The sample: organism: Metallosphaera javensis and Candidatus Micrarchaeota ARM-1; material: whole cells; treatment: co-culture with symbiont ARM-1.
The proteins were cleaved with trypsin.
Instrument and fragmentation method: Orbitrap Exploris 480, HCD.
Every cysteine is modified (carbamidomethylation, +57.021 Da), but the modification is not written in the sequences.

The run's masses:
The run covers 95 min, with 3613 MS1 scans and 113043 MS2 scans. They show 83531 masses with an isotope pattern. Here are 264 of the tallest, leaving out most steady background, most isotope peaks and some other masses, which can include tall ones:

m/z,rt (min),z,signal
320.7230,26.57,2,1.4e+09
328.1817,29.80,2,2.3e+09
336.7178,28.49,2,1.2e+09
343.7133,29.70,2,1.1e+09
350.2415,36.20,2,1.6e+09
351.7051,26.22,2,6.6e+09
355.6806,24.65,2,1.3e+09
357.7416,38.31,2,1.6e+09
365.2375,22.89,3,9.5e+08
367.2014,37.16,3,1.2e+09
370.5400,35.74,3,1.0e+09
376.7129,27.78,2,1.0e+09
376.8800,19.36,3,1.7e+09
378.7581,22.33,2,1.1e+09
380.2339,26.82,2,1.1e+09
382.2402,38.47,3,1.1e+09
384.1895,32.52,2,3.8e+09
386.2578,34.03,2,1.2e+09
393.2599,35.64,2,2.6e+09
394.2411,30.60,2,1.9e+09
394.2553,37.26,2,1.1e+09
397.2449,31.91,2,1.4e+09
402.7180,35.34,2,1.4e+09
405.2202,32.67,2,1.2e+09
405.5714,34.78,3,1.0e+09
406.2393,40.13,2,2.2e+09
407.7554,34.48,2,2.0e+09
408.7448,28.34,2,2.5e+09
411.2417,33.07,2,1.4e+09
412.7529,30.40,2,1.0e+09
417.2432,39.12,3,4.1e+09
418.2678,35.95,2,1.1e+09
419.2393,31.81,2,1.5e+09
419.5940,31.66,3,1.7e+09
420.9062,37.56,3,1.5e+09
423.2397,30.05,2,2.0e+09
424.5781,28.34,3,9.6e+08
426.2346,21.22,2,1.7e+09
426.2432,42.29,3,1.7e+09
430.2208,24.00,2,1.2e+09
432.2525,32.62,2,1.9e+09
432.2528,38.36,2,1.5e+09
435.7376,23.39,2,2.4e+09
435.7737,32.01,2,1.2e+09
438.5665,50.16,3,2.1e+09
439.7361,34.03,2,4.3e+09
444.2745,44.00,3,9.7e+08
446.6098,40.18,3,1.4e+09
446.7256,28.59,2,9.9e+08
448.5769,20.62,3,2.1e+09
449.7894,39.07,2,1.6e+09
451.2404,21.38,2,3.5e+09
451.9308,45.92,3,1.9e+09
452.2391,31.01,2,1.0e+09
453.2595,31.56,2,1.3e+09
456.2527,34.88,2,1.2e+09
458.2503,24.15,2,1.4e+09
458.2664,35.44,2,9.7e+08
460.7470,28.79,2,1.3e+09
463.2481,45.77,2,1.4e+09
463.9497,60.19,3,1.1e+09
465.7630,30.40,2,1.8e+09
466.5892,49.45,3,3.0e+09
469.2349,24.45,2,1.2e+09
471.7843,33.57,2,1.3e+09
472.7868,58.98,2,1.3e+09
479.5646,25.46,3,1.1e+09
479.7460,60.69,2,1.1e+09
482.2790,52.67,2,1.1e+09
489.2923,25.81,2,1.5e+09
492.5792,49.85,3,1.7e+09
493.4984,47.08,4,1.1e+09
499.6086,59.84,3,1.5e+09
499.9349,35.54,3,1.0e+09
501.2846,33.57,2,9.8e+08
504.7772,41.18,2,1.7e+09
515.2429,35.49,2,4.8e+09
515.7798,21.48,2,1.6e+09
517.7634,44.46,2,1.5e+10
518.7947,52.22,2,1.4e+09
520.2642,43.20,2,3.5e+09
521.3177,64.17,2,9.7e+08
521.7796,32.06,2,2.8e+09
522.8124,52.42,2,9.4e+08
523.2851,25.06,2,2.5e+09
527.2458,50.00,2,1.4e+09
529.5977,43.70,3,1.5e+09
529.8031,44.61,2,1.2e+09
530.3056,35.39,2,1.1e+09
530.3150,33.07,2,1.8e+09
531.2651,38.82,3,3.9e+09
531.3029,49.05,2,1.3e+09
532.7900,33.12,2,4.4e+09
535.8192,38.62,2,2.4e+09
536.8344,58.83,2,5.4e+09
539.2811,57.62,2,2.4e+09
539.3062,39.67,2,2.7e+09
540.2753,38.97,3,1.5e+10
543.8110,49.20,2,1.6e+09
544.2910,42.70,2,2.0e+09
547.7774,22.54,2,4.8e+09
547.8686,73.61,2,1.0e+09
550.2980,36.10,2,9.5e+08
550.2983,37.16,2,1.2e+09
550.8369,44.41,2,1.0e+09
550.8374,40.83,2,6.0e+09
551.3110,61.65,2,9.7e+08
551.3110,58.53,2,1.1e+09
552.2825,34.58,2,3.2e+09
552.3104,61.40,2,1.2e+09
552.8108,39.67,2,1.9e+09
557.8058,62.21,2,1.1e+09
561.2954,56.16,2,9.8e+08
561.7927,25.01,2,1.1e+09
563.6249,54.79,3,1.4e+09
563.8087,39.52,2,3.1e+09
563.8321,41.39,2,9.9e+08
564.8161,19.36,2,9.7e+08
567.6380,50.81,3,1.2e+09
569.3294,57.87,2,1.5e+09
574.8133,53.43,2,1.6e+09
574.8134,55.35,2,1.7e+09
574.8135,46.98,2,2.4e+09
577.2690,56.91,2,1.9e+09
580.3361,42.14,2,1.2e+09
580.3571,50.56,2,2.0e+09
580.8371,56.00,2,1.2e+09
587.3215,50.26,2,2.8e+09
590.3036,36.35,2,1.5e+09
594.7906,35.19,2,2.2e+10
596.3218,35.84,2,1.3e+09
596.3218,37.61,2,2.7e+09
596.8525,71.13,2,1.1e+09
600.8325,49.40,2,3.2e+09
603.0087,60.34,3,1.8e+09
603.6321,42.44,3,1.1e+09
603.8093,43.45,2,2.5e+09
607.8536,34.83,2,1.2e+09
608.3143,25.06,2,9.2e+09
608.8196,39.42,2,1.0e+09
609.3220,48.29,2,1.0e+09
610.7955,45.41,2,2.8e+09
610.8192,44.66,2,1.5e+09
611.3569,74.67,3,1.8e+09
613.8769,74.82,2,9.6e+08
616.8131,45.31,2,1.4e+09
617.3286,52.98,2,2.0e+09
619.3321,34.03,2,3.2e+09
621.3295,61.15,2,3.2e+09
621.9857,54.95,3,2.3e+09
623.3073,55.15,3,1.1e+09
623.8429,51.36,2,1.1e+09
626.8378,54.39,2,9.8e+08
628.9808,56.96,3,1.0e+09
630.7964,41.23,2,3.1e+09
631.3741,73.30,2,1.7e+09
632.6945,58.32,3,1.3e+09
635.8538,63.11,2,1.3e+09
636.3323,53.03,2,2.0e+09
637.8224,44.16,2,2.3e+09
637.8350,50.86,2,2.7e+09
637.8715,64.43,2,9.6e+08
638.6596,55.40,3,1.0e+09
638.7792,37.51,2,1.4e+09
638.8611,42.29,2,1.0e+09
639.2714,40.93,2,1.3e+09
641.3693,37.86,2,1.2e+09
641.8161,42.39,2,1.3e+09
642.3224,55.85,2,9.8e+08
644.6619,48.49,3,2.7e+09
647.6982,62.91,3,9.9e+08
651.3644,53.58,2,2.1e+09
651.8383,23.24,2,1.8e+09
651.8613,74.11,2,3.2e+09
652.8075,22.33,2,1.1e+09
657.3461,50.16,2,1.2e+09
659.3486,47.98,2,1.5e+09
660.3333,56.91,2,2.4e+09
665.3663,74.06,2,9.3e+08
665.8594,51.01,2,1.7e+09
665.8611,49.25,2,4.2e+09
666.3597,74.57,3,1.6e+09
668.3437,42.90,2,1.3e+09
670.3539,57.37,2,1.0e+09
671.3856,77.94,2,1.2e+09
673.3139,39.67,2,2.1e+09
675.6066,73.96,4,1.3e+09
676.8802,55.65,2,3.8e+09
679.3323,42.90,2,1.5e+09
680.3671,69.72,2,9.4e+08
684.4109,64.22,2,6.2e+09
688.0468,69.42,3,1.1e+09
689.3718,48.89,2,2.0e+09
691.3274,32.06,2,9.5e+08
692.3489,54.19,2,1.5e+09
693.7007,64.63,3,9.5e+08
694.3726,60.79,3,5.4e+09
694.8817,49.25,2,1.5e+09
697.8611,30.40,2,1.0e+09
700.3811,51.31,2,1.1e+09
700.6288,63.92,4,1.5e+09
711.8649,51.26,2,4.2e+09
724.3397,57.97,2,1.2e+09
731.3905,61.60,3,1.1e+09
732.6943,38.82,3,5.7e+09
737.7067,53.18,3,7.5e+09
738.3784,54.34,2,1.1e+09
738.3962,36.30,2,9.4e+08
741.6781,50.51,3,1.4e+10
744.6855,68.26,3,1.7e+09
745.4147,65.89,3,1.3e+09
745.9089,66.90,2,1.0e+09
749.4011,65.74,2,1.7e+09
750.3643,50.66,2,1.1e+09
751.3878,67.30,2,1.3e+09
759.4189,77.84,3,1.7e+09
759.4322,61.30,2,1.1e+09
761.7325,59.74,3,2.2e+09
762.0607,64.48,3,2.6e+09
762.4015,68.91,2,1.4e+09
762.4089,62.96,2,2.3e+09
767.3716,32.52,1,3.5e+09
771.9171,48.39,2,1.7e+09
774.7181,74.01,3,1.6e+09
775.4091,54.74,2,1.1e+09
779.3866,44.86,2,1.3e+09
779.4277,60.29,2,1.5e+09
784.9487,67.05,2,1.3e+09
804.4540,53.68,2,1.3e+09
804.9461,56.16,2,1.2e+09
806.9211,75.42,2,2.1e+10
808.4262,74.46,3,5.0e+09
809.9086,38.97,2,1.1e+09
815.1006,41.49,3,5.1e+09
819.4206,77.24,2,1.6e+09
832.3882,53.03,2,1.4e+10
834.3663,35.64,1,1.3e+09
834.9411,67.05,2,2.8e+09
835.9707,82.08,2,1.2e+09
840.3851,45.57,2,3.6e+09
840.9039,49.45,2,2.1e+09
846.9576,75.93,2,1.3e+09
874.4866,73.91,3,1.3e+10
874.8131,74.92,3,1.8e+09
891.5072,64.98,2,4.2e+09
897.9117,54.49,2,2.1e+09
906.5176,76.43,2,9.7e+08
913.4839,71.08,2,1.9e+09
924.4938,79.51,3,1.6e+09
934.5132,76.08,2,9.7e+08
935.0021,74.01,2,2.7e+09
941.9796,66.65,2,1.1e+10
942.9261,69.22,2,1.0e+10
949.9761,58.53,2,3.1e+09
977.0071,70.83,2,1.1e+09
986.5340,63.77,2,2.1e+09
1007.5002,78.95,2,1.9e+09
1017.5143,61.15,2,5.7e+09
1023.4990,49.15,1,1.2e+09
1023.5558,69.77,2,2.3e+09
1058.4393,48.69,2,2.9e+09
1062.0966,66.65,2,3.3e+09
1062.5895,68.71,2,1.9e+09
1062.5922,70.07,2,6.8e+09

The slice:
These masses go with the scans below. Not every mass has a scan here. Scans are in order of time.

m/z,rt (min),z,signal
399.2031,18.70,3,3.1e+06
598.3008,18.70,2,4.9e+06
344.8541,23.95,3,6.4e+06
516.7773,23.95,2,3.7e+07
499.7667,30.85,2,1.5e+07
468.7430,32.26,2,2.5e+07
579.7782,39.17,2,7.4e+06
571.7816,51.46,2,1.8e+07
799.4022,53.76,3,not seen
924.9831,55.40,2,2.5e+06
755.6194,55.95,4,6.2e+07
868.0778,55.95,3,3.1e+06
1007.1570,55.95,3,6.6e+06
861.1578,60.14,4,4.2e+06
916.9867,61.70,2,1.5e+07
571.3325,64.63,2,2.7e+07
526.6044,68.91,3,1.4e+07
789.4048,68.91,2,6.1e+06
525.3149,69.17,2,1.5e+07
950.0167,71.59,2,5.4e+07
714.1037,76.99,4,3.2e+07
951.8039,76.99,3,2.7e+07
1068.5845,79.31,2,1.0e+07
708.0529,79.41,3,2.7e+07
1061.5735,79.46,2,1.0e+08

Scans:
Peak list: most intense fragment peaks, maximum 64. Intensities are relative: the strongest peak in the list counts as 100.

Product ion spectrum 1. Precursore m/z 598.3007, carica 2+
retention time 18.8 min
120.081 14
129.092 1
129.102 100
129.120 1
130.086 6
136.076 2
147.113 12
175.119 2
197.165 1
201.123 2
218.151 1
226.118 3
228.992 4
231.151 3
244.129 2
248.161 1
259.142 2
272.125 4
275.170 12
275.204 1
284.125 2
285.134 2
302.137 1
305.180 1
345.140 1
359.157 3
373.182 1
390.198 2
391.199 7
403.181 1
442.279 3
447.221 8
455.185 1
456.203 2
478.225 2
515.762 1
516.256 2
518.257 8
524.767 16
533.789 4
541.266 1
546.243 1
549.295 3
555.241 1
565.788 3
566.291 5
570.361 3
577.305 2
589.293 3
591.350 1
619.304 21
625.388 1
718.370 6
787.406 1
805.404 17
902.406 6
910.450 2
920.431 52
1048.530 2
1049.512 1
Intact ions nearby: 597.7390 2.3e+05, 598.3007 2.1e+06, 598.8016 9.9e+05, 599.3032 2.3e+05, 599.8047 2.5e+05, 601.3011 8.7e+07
Annotated peaks: imm. F 120.08, y1-H2O 129.10, y1-NH3 130.09, y1 147.11, y2-NH3 201.12, y2 218.15, KD internal 244.13, b2-NH3 259.14, y3 275.17, DSV-H2O internal 284.13, DSV internal 302.14, TAGD internal 345.14, b3-H2O 373.18, y4 390.20, b3 391.20, DSVT internal 403.18, y5 447.22, b4 478.23, y11-H2O++ 515.76, y11-NH3++ 516.26, y6 518.26, y11++ 524.77, b5 577.31, precursor-H2O++ 589.29, y7 619.30, y8 718.37, y9-H2O 787.41, y9 805.40, y10-H2O 902.41, y10 920.43, y11 1048.53
Match: FKDSVTAGDGAK, 0.99

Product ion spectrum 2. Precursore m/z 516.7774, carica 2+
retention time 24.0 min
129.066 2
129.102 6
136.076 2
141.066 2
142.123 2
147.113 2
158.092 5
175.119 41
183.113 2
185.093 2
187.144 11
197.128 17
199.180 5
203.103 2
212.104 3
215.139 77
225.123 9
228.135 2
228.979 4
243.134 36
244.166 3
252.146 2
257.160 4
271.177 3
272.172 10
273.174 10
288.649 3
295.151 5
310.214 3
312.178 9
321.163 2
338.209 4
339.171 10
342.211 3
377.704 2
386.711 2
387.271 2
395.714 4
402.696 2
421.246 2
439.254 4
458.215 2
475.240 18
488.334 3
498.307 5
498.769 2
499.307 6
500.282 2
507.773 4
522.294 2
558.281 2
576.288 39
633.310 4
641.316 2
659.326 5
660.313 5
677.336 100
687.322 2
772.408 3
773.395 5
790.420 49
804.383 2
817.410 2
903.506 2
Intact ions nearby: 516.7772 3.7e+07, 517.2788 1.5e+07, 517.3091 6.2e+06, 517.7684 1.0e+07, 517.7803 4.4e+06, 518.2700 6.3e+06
Annotated peaks: imm. Y 136.08, y1-NH3 158.09, y1 175.12, TT-H2O internal 185.09, TT internal 203.10, a2 215.14, b2-H2O 225.12, b2 243.13, y4++ 288.65, y2-NH3 295.15, y2 312.18, b3-H2O 338.21, y5++ 339.17, y6-H2O++ 386.71, y6++ 395.71, b4-H2O 439.25, y3-NH3 458.22, y3 475.24, precursor-H2O++ 507.77, y4-H2O 558.28, y4 576.29, y5-H2O 659.33, y5-NH3 660.31, y5 677.34, y6-H2O 772.41, y6-NH3 773.40, y6 790.42, y7 903.51
Match: ELITTYHR, 0.99

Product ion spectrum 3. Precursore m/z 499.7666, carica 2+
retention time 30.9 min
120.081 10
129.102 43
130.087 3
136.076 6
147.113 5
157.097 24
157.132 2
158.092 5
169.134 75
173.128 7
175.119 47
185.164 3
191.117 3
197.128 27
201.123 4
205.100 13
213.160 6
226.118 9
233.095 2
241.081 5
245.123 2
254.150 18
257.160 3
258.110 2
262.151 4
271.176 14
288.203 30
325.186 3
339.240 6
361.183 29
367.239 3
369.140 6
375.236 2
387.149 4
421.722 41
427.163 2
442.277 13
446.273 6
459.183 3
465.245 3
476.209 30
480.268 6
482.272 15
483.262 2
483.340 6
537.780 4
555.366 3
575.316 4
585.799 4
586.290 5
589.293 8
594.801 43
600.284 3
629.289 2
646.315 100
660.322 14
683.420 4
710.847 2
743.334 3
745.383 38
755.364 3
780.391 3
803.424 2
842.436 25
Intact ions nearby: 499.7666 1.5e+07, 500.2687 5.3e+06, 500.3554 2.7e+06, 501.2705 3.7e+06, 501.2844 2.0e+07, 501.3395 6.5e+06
Annotated peaks: nothing assigned
Match: not identified

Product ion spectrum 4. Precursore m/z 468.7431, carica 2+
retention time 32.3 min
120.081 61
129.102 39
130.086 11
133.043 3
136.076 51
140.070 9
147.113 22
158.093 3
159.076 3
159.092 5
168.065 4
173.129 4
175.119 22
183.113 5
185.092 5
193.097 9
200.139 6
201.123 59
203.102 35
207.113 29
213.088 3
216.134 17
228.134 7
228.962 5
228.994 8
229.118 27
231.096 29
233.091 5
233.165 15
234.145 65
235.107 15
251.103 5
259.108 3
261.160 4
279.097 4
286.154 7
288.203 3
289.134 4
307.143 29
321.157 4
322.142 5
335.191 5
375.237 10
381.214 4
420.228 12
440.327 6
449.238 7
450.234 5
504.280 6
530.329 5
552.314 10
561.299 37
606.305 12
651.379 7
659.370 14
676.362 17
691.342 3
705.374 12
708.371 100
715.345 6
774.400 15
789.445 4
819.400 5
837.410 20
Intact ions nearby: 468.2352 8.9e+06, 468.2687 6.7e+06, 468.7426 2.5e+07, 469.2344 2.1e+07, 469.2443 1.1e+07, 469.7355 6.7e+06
Annotated peaks: imm. F 120.08, y1-NH3 158.09, y1 175.12, a2 201.12, b2 229.12, y2 288.20, y3 375.24, y4 504.28, y5 561.30, y6-NH3 691.34, y6 708.37, y7-H2O 819.40, y7 837.41
Match: VEFGESIR, 0.99
Further peaks fit a co-eluting peptide: FLNINTSK [z=2] - y1 147.11, y2 234.15, b2 261.16, y3 335.19, y4 449.24, y6 676.36, y7 789.45

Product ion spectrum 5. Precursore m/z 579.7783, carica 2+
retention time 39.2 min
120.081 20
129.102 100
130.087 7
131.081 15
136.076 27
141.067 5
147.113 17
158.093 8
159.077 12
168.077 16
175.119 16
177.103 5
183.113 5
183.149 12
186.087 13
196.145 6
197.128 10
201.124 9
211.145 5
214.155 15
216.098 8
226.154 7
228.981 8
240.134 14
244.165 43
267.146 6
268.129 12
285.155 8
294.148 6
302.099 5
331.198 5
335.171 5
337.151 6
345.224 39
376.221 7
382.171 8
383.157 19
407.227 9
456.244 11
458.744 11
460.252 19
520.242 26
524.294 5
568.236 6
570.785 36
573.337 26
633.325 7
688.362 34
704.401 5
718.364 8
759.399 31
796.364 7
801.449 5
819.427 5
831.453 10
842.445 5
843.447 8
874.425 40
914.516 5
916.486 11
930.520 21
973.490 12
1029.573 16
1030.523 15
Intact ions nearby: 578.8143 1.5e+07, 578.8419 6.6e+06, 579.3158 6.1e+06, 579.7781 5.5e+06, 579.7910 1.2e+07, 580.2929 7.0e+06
Annotated peaks: imm. F 120.08, y1-H2O 129.10, y1-NH3 130.09, a2 131.08, imm. Y 136.08, b2-H2O 141.07, y1 147.11, b2 159.08, b3 216.10, y2 294.15, y4-CH4SO 456.24, y4 520.24, y5 633.33
Match: SAGFYIPEM(+15.99)K, 0.99

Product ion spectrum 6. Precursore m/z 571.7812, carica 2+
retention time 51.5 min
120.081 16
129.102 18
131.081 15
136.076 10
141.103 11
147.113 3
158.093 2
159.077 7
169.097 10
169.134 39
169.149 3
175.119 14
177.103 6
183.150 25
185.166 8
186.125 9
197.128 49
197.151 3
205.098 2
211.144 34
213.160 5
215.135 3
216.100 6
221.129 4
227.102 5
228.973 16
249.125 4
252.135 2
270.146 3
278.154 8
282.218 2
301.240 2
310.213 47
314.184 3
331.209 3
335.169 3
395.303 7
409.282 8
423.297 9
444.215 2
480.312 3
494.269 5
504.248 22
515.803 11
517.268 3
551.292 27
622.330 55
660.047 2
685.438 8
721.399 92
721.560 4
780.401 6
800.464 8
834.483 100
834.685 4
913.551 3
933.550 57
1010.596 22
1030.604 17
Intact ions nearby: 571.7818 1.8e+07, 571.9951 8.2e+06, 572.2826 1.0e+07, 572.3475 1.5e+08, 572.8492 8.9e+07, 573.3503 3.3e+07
Compared with scan 5, this peptide measures about 15.99 Da lighter. Recurring here: scan 5's b2, b3 and y1. Shifted by that mass: scan 5's y2 to 278.15, y4 to 504.25.
Annotated peaks: imm. F 120.08, y1-H2O 129.10, a2 131.08, imm. Y 136.08, y1 147.11, b2 159.08, b3 216.10, y2 278.15, y4 504.25, y6 780.40
Match: SAGFYIPEMK, 0.90

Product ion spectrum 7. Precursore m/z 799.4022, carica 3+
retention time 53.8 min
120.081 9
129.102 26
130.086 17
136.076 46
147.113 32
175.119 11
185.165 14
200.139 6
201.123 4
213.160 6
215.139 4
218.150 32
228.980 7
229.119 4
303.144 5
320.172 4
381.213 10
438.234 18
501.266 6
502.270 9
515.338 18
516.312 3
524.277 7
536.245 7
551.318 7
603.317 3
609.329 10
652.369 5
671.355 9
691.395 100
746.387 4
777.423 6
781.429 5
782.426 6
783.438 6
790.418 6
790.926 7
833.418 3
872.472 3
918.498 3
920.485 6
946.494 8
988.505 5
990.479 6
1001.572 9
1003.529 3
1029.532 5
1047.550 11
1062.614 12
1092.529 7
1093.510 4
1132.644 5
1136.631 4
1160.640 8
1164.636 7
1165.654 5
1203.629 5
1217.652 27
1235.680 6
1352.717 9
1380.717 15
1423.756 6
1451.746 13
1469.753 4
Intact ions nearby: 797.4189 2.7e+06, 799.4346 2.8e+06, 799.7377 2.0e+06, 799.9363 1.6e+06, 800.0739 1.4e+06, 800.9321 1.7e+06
Annotated peaks: imm. F 120.08, y1 175.12, a2 185.17, b2 213.16, y9 988.51, y19++ 990.48, y21++ 1092.53, y11 1203.63
Match: VLGFSSDEATSVSKGENLADTIR, 0.60

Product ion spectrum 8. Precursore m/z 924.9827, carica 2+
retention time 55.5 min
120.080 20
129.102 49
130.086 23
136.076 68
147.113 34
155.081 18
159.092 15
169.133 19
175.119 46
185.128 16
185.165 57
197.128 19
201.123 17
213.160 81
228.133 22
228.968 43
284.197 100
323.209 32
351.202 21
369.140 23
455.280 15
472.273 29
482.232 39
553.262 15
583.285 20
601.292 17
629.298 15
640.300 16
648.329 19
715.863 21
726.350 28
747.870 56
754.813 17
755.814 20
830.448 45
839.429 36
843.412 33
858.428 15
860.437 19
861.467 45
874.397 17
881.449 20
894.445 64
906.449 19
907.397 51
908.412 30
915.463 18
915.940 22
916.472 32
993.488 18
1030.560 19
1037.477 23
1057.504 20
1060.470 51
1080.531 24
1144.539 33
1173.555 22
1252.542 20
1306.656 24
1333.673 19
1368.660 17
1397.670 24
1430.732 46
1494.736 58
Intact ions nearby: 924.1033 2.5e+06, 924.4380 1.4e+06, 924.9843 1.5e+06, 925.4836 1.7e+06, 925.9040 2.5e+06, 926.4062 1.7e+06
Annotated peaks: y1-H2O 129.10, y1-NH3 130.09, imm. Y 136.08, y1 147.11, a2 185.17, b2 213.16, b3 284.20, PGPV internal 351.20, y4 482.23, y5 553.26, y14++ 747.87, y8-CH4SO 830.45, y8 894.45, precursor-NH3++ 916.47, y9 1057.50, y10 1144.54, y13 1397.67, y14-CH4SO 1430.73, y14 1494.74
Match: VIAAPGPVSYPMIASTM(+15.99)K, 0.99

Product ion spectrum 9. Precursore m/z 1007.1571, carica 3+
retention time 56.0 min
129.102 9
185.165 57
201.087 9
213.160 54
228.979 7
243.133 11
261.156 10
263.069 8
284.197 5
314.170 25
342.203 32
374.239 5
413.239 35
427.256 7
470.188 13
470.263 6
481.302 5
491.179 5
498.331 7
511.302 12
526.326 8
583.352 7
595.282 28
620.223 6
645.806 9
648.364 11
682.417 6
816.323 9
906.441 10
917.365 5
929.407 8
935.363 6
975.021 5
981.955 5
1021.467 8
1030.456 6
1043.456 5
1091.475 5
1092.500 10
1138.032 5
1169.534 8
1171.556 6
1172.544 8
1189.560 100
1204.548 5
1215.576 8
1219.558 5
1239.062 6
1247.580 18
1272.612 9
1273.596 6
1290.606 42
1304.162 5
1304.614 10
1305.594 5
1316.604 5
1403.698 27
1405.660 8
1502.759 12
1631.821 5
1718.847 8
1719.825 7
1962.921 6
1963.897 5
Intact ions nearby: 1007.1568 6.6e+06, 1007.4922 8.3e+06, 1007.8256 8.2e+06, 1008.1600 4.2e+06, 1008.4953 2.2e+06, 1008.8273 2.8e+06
Annotated peaks: y1-H2O 129.10, a2 185.17, EA internal 201.09, b2 213.16, LE internal 243.13, y2 261.16, DM(+15.99) internal 263.07, LEA internal 314.17, b3 342.20, y3 374.24, b4 413.24, LEAL internal 427.26, DM(+15.99)ID internal 491.18, a5 498.33, y4 511.30, b5 526.33, b6 583.35, y10++ 595.28, y11++ 645.81, y5 648.36, b7 682.42, y7 906.44, y17++ 981.96, y8 1021.47, y9 1092.50, y20++ 1169.53, y10-H2O 1171.56, y10-NH3 1172.54, y10 1189.56, y22-CH4SO++ 1215.58, y22-NH3++ 1239.06, y22++ 1247.58, y11-H2O 1272.61, y11-NH3 1273.60, y11 1290.61, y12 1403.70, y13 1502.76, y14 1631.82, y15 1718.85, y17 1962.92
Match: VLEALGVDM(+15.99)IDESEVLTPADEEHHINK, 0.99

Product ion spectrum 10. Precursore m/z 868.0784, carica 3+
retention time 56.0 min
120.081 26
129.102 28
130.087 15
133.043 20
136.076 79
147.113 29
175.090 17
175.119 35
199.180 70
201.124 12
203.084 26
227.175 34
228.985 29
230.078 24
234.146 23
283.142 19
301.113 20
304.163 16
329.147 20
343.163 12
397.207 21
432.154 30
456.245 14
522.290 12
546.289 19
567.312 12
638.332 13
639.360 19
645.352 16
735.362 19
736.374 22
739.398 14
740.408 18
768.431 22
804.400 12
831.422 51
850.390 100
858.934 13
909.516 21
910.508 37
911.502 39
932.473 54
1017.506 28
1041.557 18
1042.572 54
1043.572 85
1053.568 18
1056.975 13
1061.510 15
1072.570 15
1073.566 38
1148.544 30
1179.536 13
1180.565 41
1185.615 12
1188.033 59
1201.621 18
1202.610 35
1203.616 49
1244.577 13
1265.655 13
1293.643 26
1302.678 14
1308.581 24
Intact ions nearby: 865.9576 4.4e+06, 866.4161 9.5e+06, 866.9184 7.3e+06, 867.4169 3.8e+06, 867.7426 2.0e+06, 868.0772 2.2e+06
Annotated peaks: imm. F 120.08, imm. C(cam) 133.04, imm. Y 136.08, y1 175.12, a2 199.18, b2 227.18, y2 304.16, y4 546.29, b11-H2O++ 638.33, y5 645.35, b7 831.42, y8 932.47, b9 1017.51, y18++ 1056.98, y9 1061.51, y10 1148.54, y20-NH3++ 1179.54, b10 1180.57, y20++ 1188.03, y21++ 1244.58, a11 1265.66, b11 1293.64, y11 1308.58
Match: IIFDADRGEYICSETGEVIEER isolated at M+1, 0.99

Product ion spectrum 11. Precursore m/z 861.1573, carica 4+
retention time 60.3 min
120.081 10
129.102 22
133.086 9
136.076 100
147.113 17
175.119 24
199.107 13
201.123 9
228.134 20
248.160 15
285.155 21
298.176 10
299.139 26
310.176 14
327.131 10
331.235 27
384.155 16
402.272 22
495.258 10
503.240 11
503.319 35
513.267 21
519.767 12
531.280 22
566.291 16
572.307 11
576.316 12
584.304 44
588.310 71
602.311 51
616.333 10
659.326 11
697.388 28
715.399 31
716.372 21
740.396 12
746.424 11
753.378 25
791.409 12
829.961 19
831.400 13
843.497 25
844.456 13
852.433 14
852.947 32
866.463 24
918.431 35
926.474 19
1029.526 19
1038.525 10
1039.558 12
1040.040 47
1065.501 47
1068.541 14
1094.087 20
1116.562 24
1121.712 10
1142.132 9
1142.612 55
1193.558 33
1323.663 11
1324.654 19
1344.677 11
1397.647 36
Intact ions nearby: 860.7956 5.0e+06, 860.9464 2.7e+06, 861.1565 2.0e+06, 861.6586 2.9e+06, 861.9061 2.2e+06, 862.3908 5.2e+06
Annotated peaks: nothing assigned
Match: unassigned

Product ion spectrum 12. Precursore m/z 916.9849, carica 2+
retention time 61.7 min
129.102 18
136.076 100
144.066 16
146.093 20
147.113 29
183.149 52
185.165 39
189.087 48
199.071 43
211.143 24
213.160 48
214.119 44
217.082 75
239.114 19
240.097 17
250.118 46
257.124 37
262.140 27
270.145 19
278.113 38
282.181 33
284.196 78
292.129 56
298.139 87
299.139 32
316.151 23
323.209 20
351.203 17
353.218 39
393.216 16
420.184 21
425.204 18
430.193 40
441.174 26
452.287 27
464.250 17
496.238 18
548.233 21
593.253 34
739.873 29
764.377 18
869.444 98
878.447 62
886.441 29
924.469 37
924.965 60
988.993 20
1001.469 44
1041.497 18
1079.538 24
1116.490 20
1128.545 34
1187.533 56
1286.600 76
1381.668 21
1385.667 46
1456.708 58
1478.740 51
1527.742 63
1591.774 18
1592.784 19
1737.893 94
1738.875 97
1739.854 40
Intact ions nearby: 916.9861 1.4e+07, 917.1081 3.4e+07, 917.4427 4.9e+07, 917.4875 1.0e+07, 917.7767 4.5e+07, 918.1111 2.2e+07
Against scan 8, this peptide measures about 16.00 Da lighter. Shared peaks include scan 8's b2, b3 and y1. Moved by the same mass, divided by the ion's charge: that scan's y8 to 878.45, y10 to 1128.55, y14 to 1478.74, y14++ to 739.87.
Annotated peaks: y1-H2O 129.10, imm. Y 136.08, y1 147.11, a2 185.17, b2 213.16, b3 284.20, PGPV internal 351.20, IAAP internal 353.22, b5 452.29, y14++ 739.87, y8 878.45, y10 1128.55, y14 1478.74
Match: VIAAPGPVSYPMIASTMK, 0.90

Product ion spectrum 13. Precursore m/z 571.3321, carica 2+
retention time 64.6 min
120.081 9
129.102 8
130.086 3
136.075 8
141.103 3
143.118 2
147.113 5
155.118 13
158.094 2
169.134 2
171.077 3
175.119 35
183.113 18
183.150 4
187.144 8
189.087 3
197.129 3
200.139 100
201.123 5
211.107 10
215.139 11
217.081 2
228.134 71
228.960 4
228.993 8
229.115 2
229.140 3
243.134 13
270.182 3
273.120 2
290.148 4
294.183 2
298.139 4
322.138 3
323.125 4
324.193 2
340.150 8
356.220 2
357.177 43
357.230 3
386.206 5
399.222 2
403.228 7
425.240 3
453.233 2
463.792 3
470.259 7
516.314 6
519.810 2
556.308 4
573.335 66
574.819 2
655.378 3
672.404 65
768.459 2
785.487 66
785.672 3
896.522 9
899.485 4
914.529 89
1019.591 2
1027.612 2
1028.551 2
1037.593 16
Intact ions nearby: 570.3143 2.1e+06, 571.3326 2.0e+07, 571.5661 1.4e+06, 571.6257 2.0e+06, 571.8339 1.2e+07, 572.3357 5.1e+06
Annotated peaks: nothing assigned
Match: unassigned

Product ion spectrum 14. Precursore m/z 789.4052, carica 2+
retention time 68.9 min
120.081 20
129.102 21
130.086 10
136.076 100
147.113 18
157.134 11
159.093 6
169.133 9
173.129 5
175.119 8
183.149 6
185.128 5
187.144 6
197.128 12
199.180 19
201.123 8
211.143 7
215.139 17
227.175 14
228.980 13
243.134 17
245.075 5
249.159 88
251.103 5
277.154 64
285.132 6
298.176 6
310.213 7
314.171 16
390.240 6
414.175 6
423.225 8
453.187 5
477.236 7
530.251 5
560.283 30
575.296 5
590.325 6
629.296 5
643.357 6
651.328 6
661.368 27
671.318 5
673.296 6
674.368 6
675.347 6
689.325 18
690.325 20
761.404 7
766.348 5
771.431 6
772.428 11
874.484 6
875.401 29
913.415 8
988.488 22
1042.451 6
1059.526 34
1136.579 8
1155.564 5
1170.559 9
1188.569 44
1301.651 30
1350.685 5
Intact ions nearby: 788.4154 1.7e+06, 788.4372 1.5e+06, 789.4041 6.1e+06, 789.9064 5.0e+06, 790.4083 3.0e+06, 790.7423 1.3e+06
Annotated peaks: imm. F 120.08, y1-H2O 129.10, y1-NH3 130.09, imm. Y 136.08, y1 147.11, AL-CO internal 157.13, imm. W 159.09, AL internal 185.13, LI-CO internal 199.18, IE-CO internal 215.14, LI internal 227.18, IE internal 243.13, a2 249.16, b2 277.15, HF internal 285.13, IEA internal 314.17, b3 390.24, EHF internal 414.18, y3 423.23, WEH internal 453.19, y4 560.28, y10++ 651.33, y5-H2O 671.32, y5 689.33, y6 875.40, y7 988.49, y8 1059.53, y9-H2O 1170.56, y9 1188.57, y10 1301.65
Match: YLIEALWEHFEK, 0.99

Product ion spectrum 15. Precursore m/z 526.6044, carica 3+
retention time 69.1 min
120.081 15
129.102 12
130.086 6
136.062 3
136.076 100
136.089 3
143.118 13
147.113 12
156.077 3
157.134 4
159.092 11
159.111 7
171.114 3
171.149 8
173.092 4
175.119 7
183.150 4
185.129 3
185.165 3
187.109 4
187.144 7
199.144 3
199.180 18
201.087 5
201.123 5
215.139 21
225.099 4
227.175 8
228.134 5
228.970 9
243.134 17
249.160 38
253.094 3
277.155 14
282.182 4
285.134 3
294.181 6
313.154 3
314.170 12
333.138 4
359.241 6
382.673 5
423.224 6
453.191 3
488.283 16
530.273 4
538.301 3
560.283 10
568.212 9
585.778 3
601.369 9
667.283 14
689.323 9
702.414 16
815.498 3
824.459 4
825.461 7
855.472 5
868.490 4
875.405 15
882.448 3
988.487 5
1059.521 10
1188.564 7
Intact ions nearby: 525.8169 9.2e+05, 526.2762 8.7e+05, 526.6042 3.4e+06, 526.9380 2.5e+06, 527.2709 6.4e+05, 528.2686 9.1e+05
The same neutral mass as scan 14, in a different charge state and at about the same time. Recurring here: scan 14's y1, y3, y4, y5, y6, y7, y8 and y9.
Annotated peaks: imm. F 120.08, y1-H2O 129.10, y1-NH3 130.09, imm. Y 136.08, y1 147.11, AL-CO internal 157.13, imm. W 159.09, EA-CO internal 173.09, AL internal 185.13, LI-CO internal 199.18, EA internal 201.09, IE-CO internal 215.14, LI internal 227.18, IE internal 243.13, a2 249.16, b2 277.16, HF internal 285.13, IEA internal 314.17, y3 423.22, WEH internal 453.19, y4 560.28, y9-H2O++ 585.78, y5 689.32, y6 875.41, y7 988.49, y8 1059.52, y9 1188.56
Match: YLIEALWEHFEK, 0.98

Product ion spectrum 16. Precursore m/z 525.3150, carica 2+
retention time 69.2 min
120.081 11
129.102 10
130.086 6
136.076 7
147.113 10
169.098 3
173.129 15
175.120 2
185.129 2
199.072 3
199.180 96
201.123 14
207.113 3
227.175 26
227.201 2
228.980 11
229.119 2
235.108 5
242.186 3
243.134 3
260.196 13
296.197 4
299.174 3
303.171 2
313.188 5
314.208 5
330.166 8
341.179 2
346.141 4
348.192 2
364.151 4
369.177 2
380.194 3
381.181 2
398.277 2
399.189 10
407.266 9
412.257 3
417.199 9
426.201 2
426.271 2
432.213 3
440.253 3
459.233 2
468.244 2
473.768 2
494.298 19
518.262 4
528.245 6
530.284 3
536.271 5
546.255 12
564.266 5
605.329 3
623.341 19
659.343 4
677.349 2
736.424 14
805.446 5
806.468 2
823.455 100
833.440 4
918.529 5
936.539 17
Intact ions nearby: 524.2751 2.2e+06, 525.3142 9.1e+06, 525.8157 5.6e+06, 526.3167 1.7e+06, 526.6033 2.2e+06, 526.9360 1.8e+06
Annotated peaks: imm. F 120.08, y1-H2O 129.10, y1-NH3 130.09, y1 147.11, LS-CO internal 173.13, a2 199.18, LS internal 201.12, SF-CO internal 207.11, b2 227.18, SF internal 235.11, y2-H2O 242.19, LE internal 243.13, y2 260.20, b3-H2O 296.20, y5-H2O++ 303.17, b3 314.21, SLE internal 330.17, ESF-H2O internal 346.14, SFL internal 348.19, ESF internal 364.15, y3 407.27, SLES internal 417.20, y4 494.30, y5-H2O 605.33, y5 623.34, y6 736.42, y7-H2O 805.45, y7 823.46, y8-H2O 918.53, y8 936.54
Match: LLSLESFLK, 0.99

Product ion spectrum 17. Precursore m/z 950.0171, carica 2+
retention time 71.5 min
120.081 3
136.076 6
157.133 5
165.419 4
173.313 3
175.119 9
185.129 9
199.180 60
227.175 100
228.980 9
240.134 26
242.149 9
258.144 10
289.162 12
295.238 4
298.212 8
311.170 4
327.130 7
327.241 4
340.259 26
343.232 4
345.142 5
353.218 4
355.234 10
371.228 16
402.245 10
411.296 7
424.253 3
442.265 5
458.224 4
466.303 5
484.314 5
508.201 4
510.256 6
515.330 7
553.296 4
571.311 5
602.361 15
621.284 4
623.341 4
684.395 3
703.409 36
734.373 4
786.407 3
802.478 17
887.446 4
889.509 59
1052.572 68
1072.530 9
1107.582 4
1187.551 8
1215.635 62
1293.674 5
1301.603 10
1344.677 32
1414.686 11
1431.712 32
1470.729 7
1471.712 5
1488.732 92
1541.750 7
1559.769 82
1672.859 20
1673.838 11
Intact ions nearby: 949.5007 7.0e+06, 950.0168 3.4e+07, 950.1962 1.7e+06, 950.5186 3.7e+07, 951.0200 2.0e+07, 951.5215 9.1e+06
Annotated peaks: imm. F 120.08, imm. Y 136.08, y4 510.26, y5 623.34, y6 786.41, y7 887.45, y10 1072.53, y11 1187.55, y12 1301.60, y13 1414.69
Match: GVILVLNDGGATYLDTFK isolated at M+3, 0.70

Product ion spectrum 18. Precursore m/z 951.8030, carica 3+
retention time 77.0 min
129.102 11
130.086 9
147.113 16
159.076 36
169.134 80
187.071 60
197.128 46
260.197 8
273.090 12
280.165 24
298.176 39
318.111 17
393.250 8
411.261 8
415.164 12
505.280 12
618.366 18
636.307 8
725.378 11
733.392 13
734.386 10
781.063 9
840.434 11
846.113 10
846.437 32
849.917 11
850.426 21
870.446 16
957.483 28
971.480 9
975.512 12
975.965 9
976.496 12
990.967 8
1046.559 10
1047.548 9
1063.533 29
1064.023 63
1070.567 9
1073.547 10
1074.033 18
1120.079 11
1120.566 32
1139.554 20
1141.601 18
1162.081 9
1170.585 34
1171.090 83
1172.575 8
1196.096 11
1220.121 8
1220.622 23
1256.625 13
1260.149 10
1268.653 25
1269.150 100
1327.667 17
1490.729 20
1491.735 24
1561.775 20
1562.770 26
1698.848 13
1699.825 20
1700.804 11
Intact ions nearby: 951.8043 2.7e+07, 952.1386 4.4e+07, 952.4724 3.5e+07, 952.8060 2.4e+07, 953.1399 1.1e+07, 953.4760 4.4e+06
Annotated peaks: y1-H2O 129.10, y1-NH3 130.09, y1 147.11, a2 159.08, b2 187.07, y2 260.20, PVT-H2O internal 280.17, PVT internal 298.18, b3 318.11, PVTL internal 411.26, b4 415.16, y4 505.28, y5 618.37, y6 733.39, y15++ 849.92, y15++ isotope 850.43, y7 870.45, y8 957.48, y9 1070.57, y10 1141.60, y21-NH3++ 1162.08, y21++ 1170.59, y21++ isotope 1171.09, y22++ 1220.12, y11 1256.63, y23++ 1268.65, y12 1327.67, y13 1490.73, y13 isotope 1491.74, y14 1561.78, y14 isotope 1562.77
Match: DAMPVTLGQELHAYADALSHDLNMLK, 0.99

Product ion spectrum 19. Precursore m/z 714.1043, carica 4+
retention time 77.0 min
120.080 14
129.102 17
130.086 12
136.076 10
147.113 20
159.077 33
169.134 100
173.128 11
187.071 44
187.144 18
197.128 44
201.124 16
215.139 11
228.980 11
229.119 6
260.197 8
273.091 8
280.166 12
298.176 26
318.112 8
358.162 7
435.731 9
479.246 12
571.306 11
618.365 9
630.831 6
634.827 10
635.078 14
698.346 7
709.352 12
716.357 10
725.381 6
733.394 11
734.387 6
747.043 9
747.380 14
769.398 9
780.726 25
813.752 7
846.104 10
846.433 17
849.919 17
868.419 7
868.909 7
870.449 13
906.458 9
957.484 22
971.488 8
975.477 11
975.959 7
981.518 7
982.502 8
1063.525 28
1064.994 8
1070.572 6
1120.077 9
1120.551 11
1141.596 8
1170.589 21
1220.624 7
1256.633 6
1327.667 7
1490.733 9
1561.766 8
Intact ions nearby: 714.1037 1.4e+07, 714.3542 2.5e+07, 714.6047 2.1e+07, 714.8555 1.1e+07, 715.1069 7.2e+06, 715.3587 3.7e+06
The same neutral mass as scan 18, in a different charge state and at about the same time. Recurring here: that scan's y9, y10, y11, y12, y13, y14, y15++ and y21++.
Annotated peaks: y1-H2O 129.10, y1-NH3 130.09, imm. Y 136.08, y1 147.11, a2 159.08, PV-CO internal 169.13, VT-CO internal 173.13, b2 187.07, TL-CO internal 187.14, PV internal 197.13, VT internal 201.12, TL internal 215.14, DL internal 229.12, y2 260.20, PVT-H2O internal 280.17, PVT internal 298.18, b3 318.11, y7++ 435.73, y8++ 479.25, y10++ 571.31, y5 618.37, y23++++ 634.83, y23++++ isotope 635.08, y19+++ 709.35, y6-NH3 716.36, y6 733.39, y20+++ 747.04, y20+++ isotope 747.38, y21+++ 780.73, y22+++ 813.75, y23+++ 846.10, y23+++ isotope 846.43, y15++ 849.92, y7 870.45, y16++ 906.46, y8 957.48, y19++ 1063.53, y9 1070.57, y20++ 1120.08, y10 1141.60, y21++ 1170.59, y11 1256.63, y12 1327.67, y13 1490.73, y14 1561.77
Match: DAMPVTLGQELHAYADALSHDLNMLK, 0.99

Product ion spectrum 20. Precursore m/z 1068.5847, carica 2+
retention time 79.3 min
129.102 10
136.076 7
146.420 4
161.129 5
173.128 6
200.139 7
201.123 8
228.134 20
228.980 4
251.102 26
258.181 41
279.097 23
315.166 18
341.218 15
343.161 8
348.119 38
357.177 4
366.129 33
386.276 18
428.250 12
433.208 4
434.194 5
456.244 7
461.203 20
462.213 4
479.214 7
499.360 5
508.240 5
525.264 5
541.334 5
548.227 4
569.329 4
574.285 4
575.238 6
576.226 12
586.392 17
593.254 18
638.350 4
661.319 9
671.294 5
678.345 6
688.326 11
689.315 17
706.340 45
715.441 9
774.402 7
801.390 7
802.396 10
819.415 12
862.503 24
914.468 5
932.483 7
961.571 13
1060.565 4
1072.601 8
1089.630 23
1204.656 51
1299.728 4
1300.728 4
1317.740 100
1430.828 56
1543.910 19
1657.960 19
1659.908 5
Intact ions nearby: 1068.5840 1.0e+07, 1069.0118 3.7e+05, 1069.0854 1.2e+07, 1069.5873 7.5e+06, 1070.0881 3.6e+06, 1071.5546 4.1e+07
Annotated peaks: nothing assigned
Match: not identified

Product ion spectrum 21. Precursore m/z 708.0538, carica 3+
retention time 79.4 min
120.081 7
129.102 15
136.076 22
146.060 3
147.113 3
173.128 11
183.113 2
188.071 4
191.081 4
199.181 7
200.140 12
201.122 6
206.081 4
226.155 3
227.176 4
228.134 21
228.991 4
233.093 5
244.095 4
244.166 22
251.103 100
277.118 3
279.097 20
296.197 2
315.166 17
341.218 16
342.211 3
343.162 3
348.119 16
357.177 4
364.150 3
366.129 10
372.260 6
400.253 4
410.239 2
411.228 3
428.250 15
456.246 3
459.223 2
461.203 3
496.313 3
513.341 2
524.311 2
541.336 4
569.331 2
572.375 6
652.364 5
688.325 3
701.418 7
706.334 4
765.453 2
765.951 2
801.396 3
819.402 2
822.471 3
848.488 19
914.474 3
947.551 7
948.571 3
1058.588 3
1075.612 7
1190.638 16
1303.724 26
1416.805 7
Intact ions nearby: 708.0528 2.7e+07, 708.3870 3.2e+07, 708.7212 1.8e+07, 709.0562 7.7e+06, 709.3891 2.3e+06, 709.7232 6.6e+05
Annotated peaks: imm. F 120.08, y1-H2O 129.10, imm. Y 136.08, y1 147.11, SL-CO internal 173.13, SL-H2O internal 183.11, LI-CO internal 199.18, LN-CO internal 200.14, SL internal 201.12, y2-H2O 226.16, LI internal 227.18, LN internal 228.13, y2 244.17, a2 251.10, FE internal 277.12, b2 279.10, SLN internal 315.17, LNL internal 341.22, y6-H2O++ 342.21, DQV internal 343.16, b3-H2O 348.12, LDQ internal 357.18, FES internal 364.15, b3 366.13, y3 372.26, SLNL internal 428.25, LDQV internal 456.25, b4-H2O 461.20, y5 572.38, y11++ 652.36, b6-H2O 688.33, y6 701.42, b6 706.33, y13++ 765.45, y13++ isotope 765.95, y14++ 822.47, y7 848.49, y8 947.55, y9-NH3 1058.59, y9 1075.61, y10 1190.64, y11 1303.72, y12 1416.81
Match: DYSLNLILDQVFESLKPK, 0.99

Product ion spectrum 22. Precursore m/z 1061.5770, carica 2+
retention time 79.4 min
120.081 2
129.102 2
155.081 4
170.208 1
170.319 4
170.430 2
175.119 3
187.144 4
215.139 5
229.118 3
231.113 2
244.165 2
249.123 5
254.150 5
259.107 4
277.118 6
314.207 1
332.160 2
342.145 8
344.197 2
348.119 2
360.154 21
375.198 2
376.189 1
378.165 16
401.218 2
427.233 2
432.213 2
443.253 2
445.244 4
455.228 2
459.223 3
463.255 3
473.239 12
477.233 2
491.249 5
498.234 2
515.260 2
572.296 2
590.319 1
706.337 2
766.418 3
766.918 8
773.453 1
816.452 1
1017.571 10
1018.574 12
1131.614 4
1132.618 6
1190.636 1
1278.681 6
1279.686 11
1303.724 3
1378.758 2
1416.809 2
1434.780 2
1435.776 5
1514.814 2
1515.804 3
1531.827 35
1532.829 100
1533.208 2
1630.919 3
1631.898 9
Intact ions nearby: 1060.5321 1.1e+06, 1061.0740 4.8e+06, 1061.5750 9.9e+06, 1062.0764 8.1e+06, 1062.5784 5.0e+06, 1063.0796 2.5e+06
The same neutral mass as scan 21, at another charge and at about the same time. The peaks in common include that scan's b6, y2, y10, y11 and y12.
Annotated peaks: imm. F 120.08, y1-H2O 129.10, y2 244.17, b3-H2O 348.12, b6 706.34, y10 1190.64, y11 1303.72, y12 1416.81
Match: DYSLNLILDQVFESLKPK, 0.60

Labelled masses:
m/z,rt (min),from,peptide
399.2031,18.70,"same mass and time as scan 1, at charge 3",FKDSVTAGDGAK
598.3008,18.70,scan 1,FKDSVTAGDGAK
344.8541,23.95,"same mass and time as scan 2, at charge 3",ELITTYHR
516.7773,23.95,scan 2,ELITTYHR
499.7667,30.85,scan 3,unknown
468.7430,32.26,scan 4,VEFGESIR
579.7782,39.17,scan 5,SAGFYIPEM(+15.99)K
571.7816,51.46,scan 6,SAGFYIPEMK
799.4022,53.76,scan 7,VLGFSSDEATSVSKGENLADTIR (uncertain)
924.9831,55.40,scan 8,VIAAPGPVSYPMIASTM(+15.99)K
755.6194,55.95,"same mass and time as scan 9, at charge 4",VLEALGVDM(+15.99)IDESEVLTPADEEHHINK
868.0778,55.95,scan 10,IIFDADRGEYICSETGEVIEER isolated at M+1
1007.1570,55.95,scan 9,VLEALGVDM(+15.99)IDESEVLTPADEEHHINK
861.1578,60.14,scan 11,unknown
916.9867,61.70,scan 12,VIAAPGPVSYPMIASTMK
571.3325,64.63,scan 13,unknown
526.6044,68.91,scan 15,YLIEALWEHFEK
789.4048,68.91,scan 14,YLIEALWEHFEK
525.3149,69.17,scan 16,LLSLESFLK
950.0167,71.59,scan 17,GVILVLNDGGATYLDTFK isolated at M+3 (uncertain)
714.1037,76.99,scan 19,DAMPVTLGQELHAYADALSHDLNMLK
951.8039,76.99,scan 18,DAMPVTLGQELHAYADALSHDLNMLK
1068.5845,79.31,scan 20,unknown
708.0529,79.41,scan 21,DYSLNLILDQVFESLKPK
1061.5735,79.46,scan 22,DYSLNLILDQVFESLKPK (uncertain)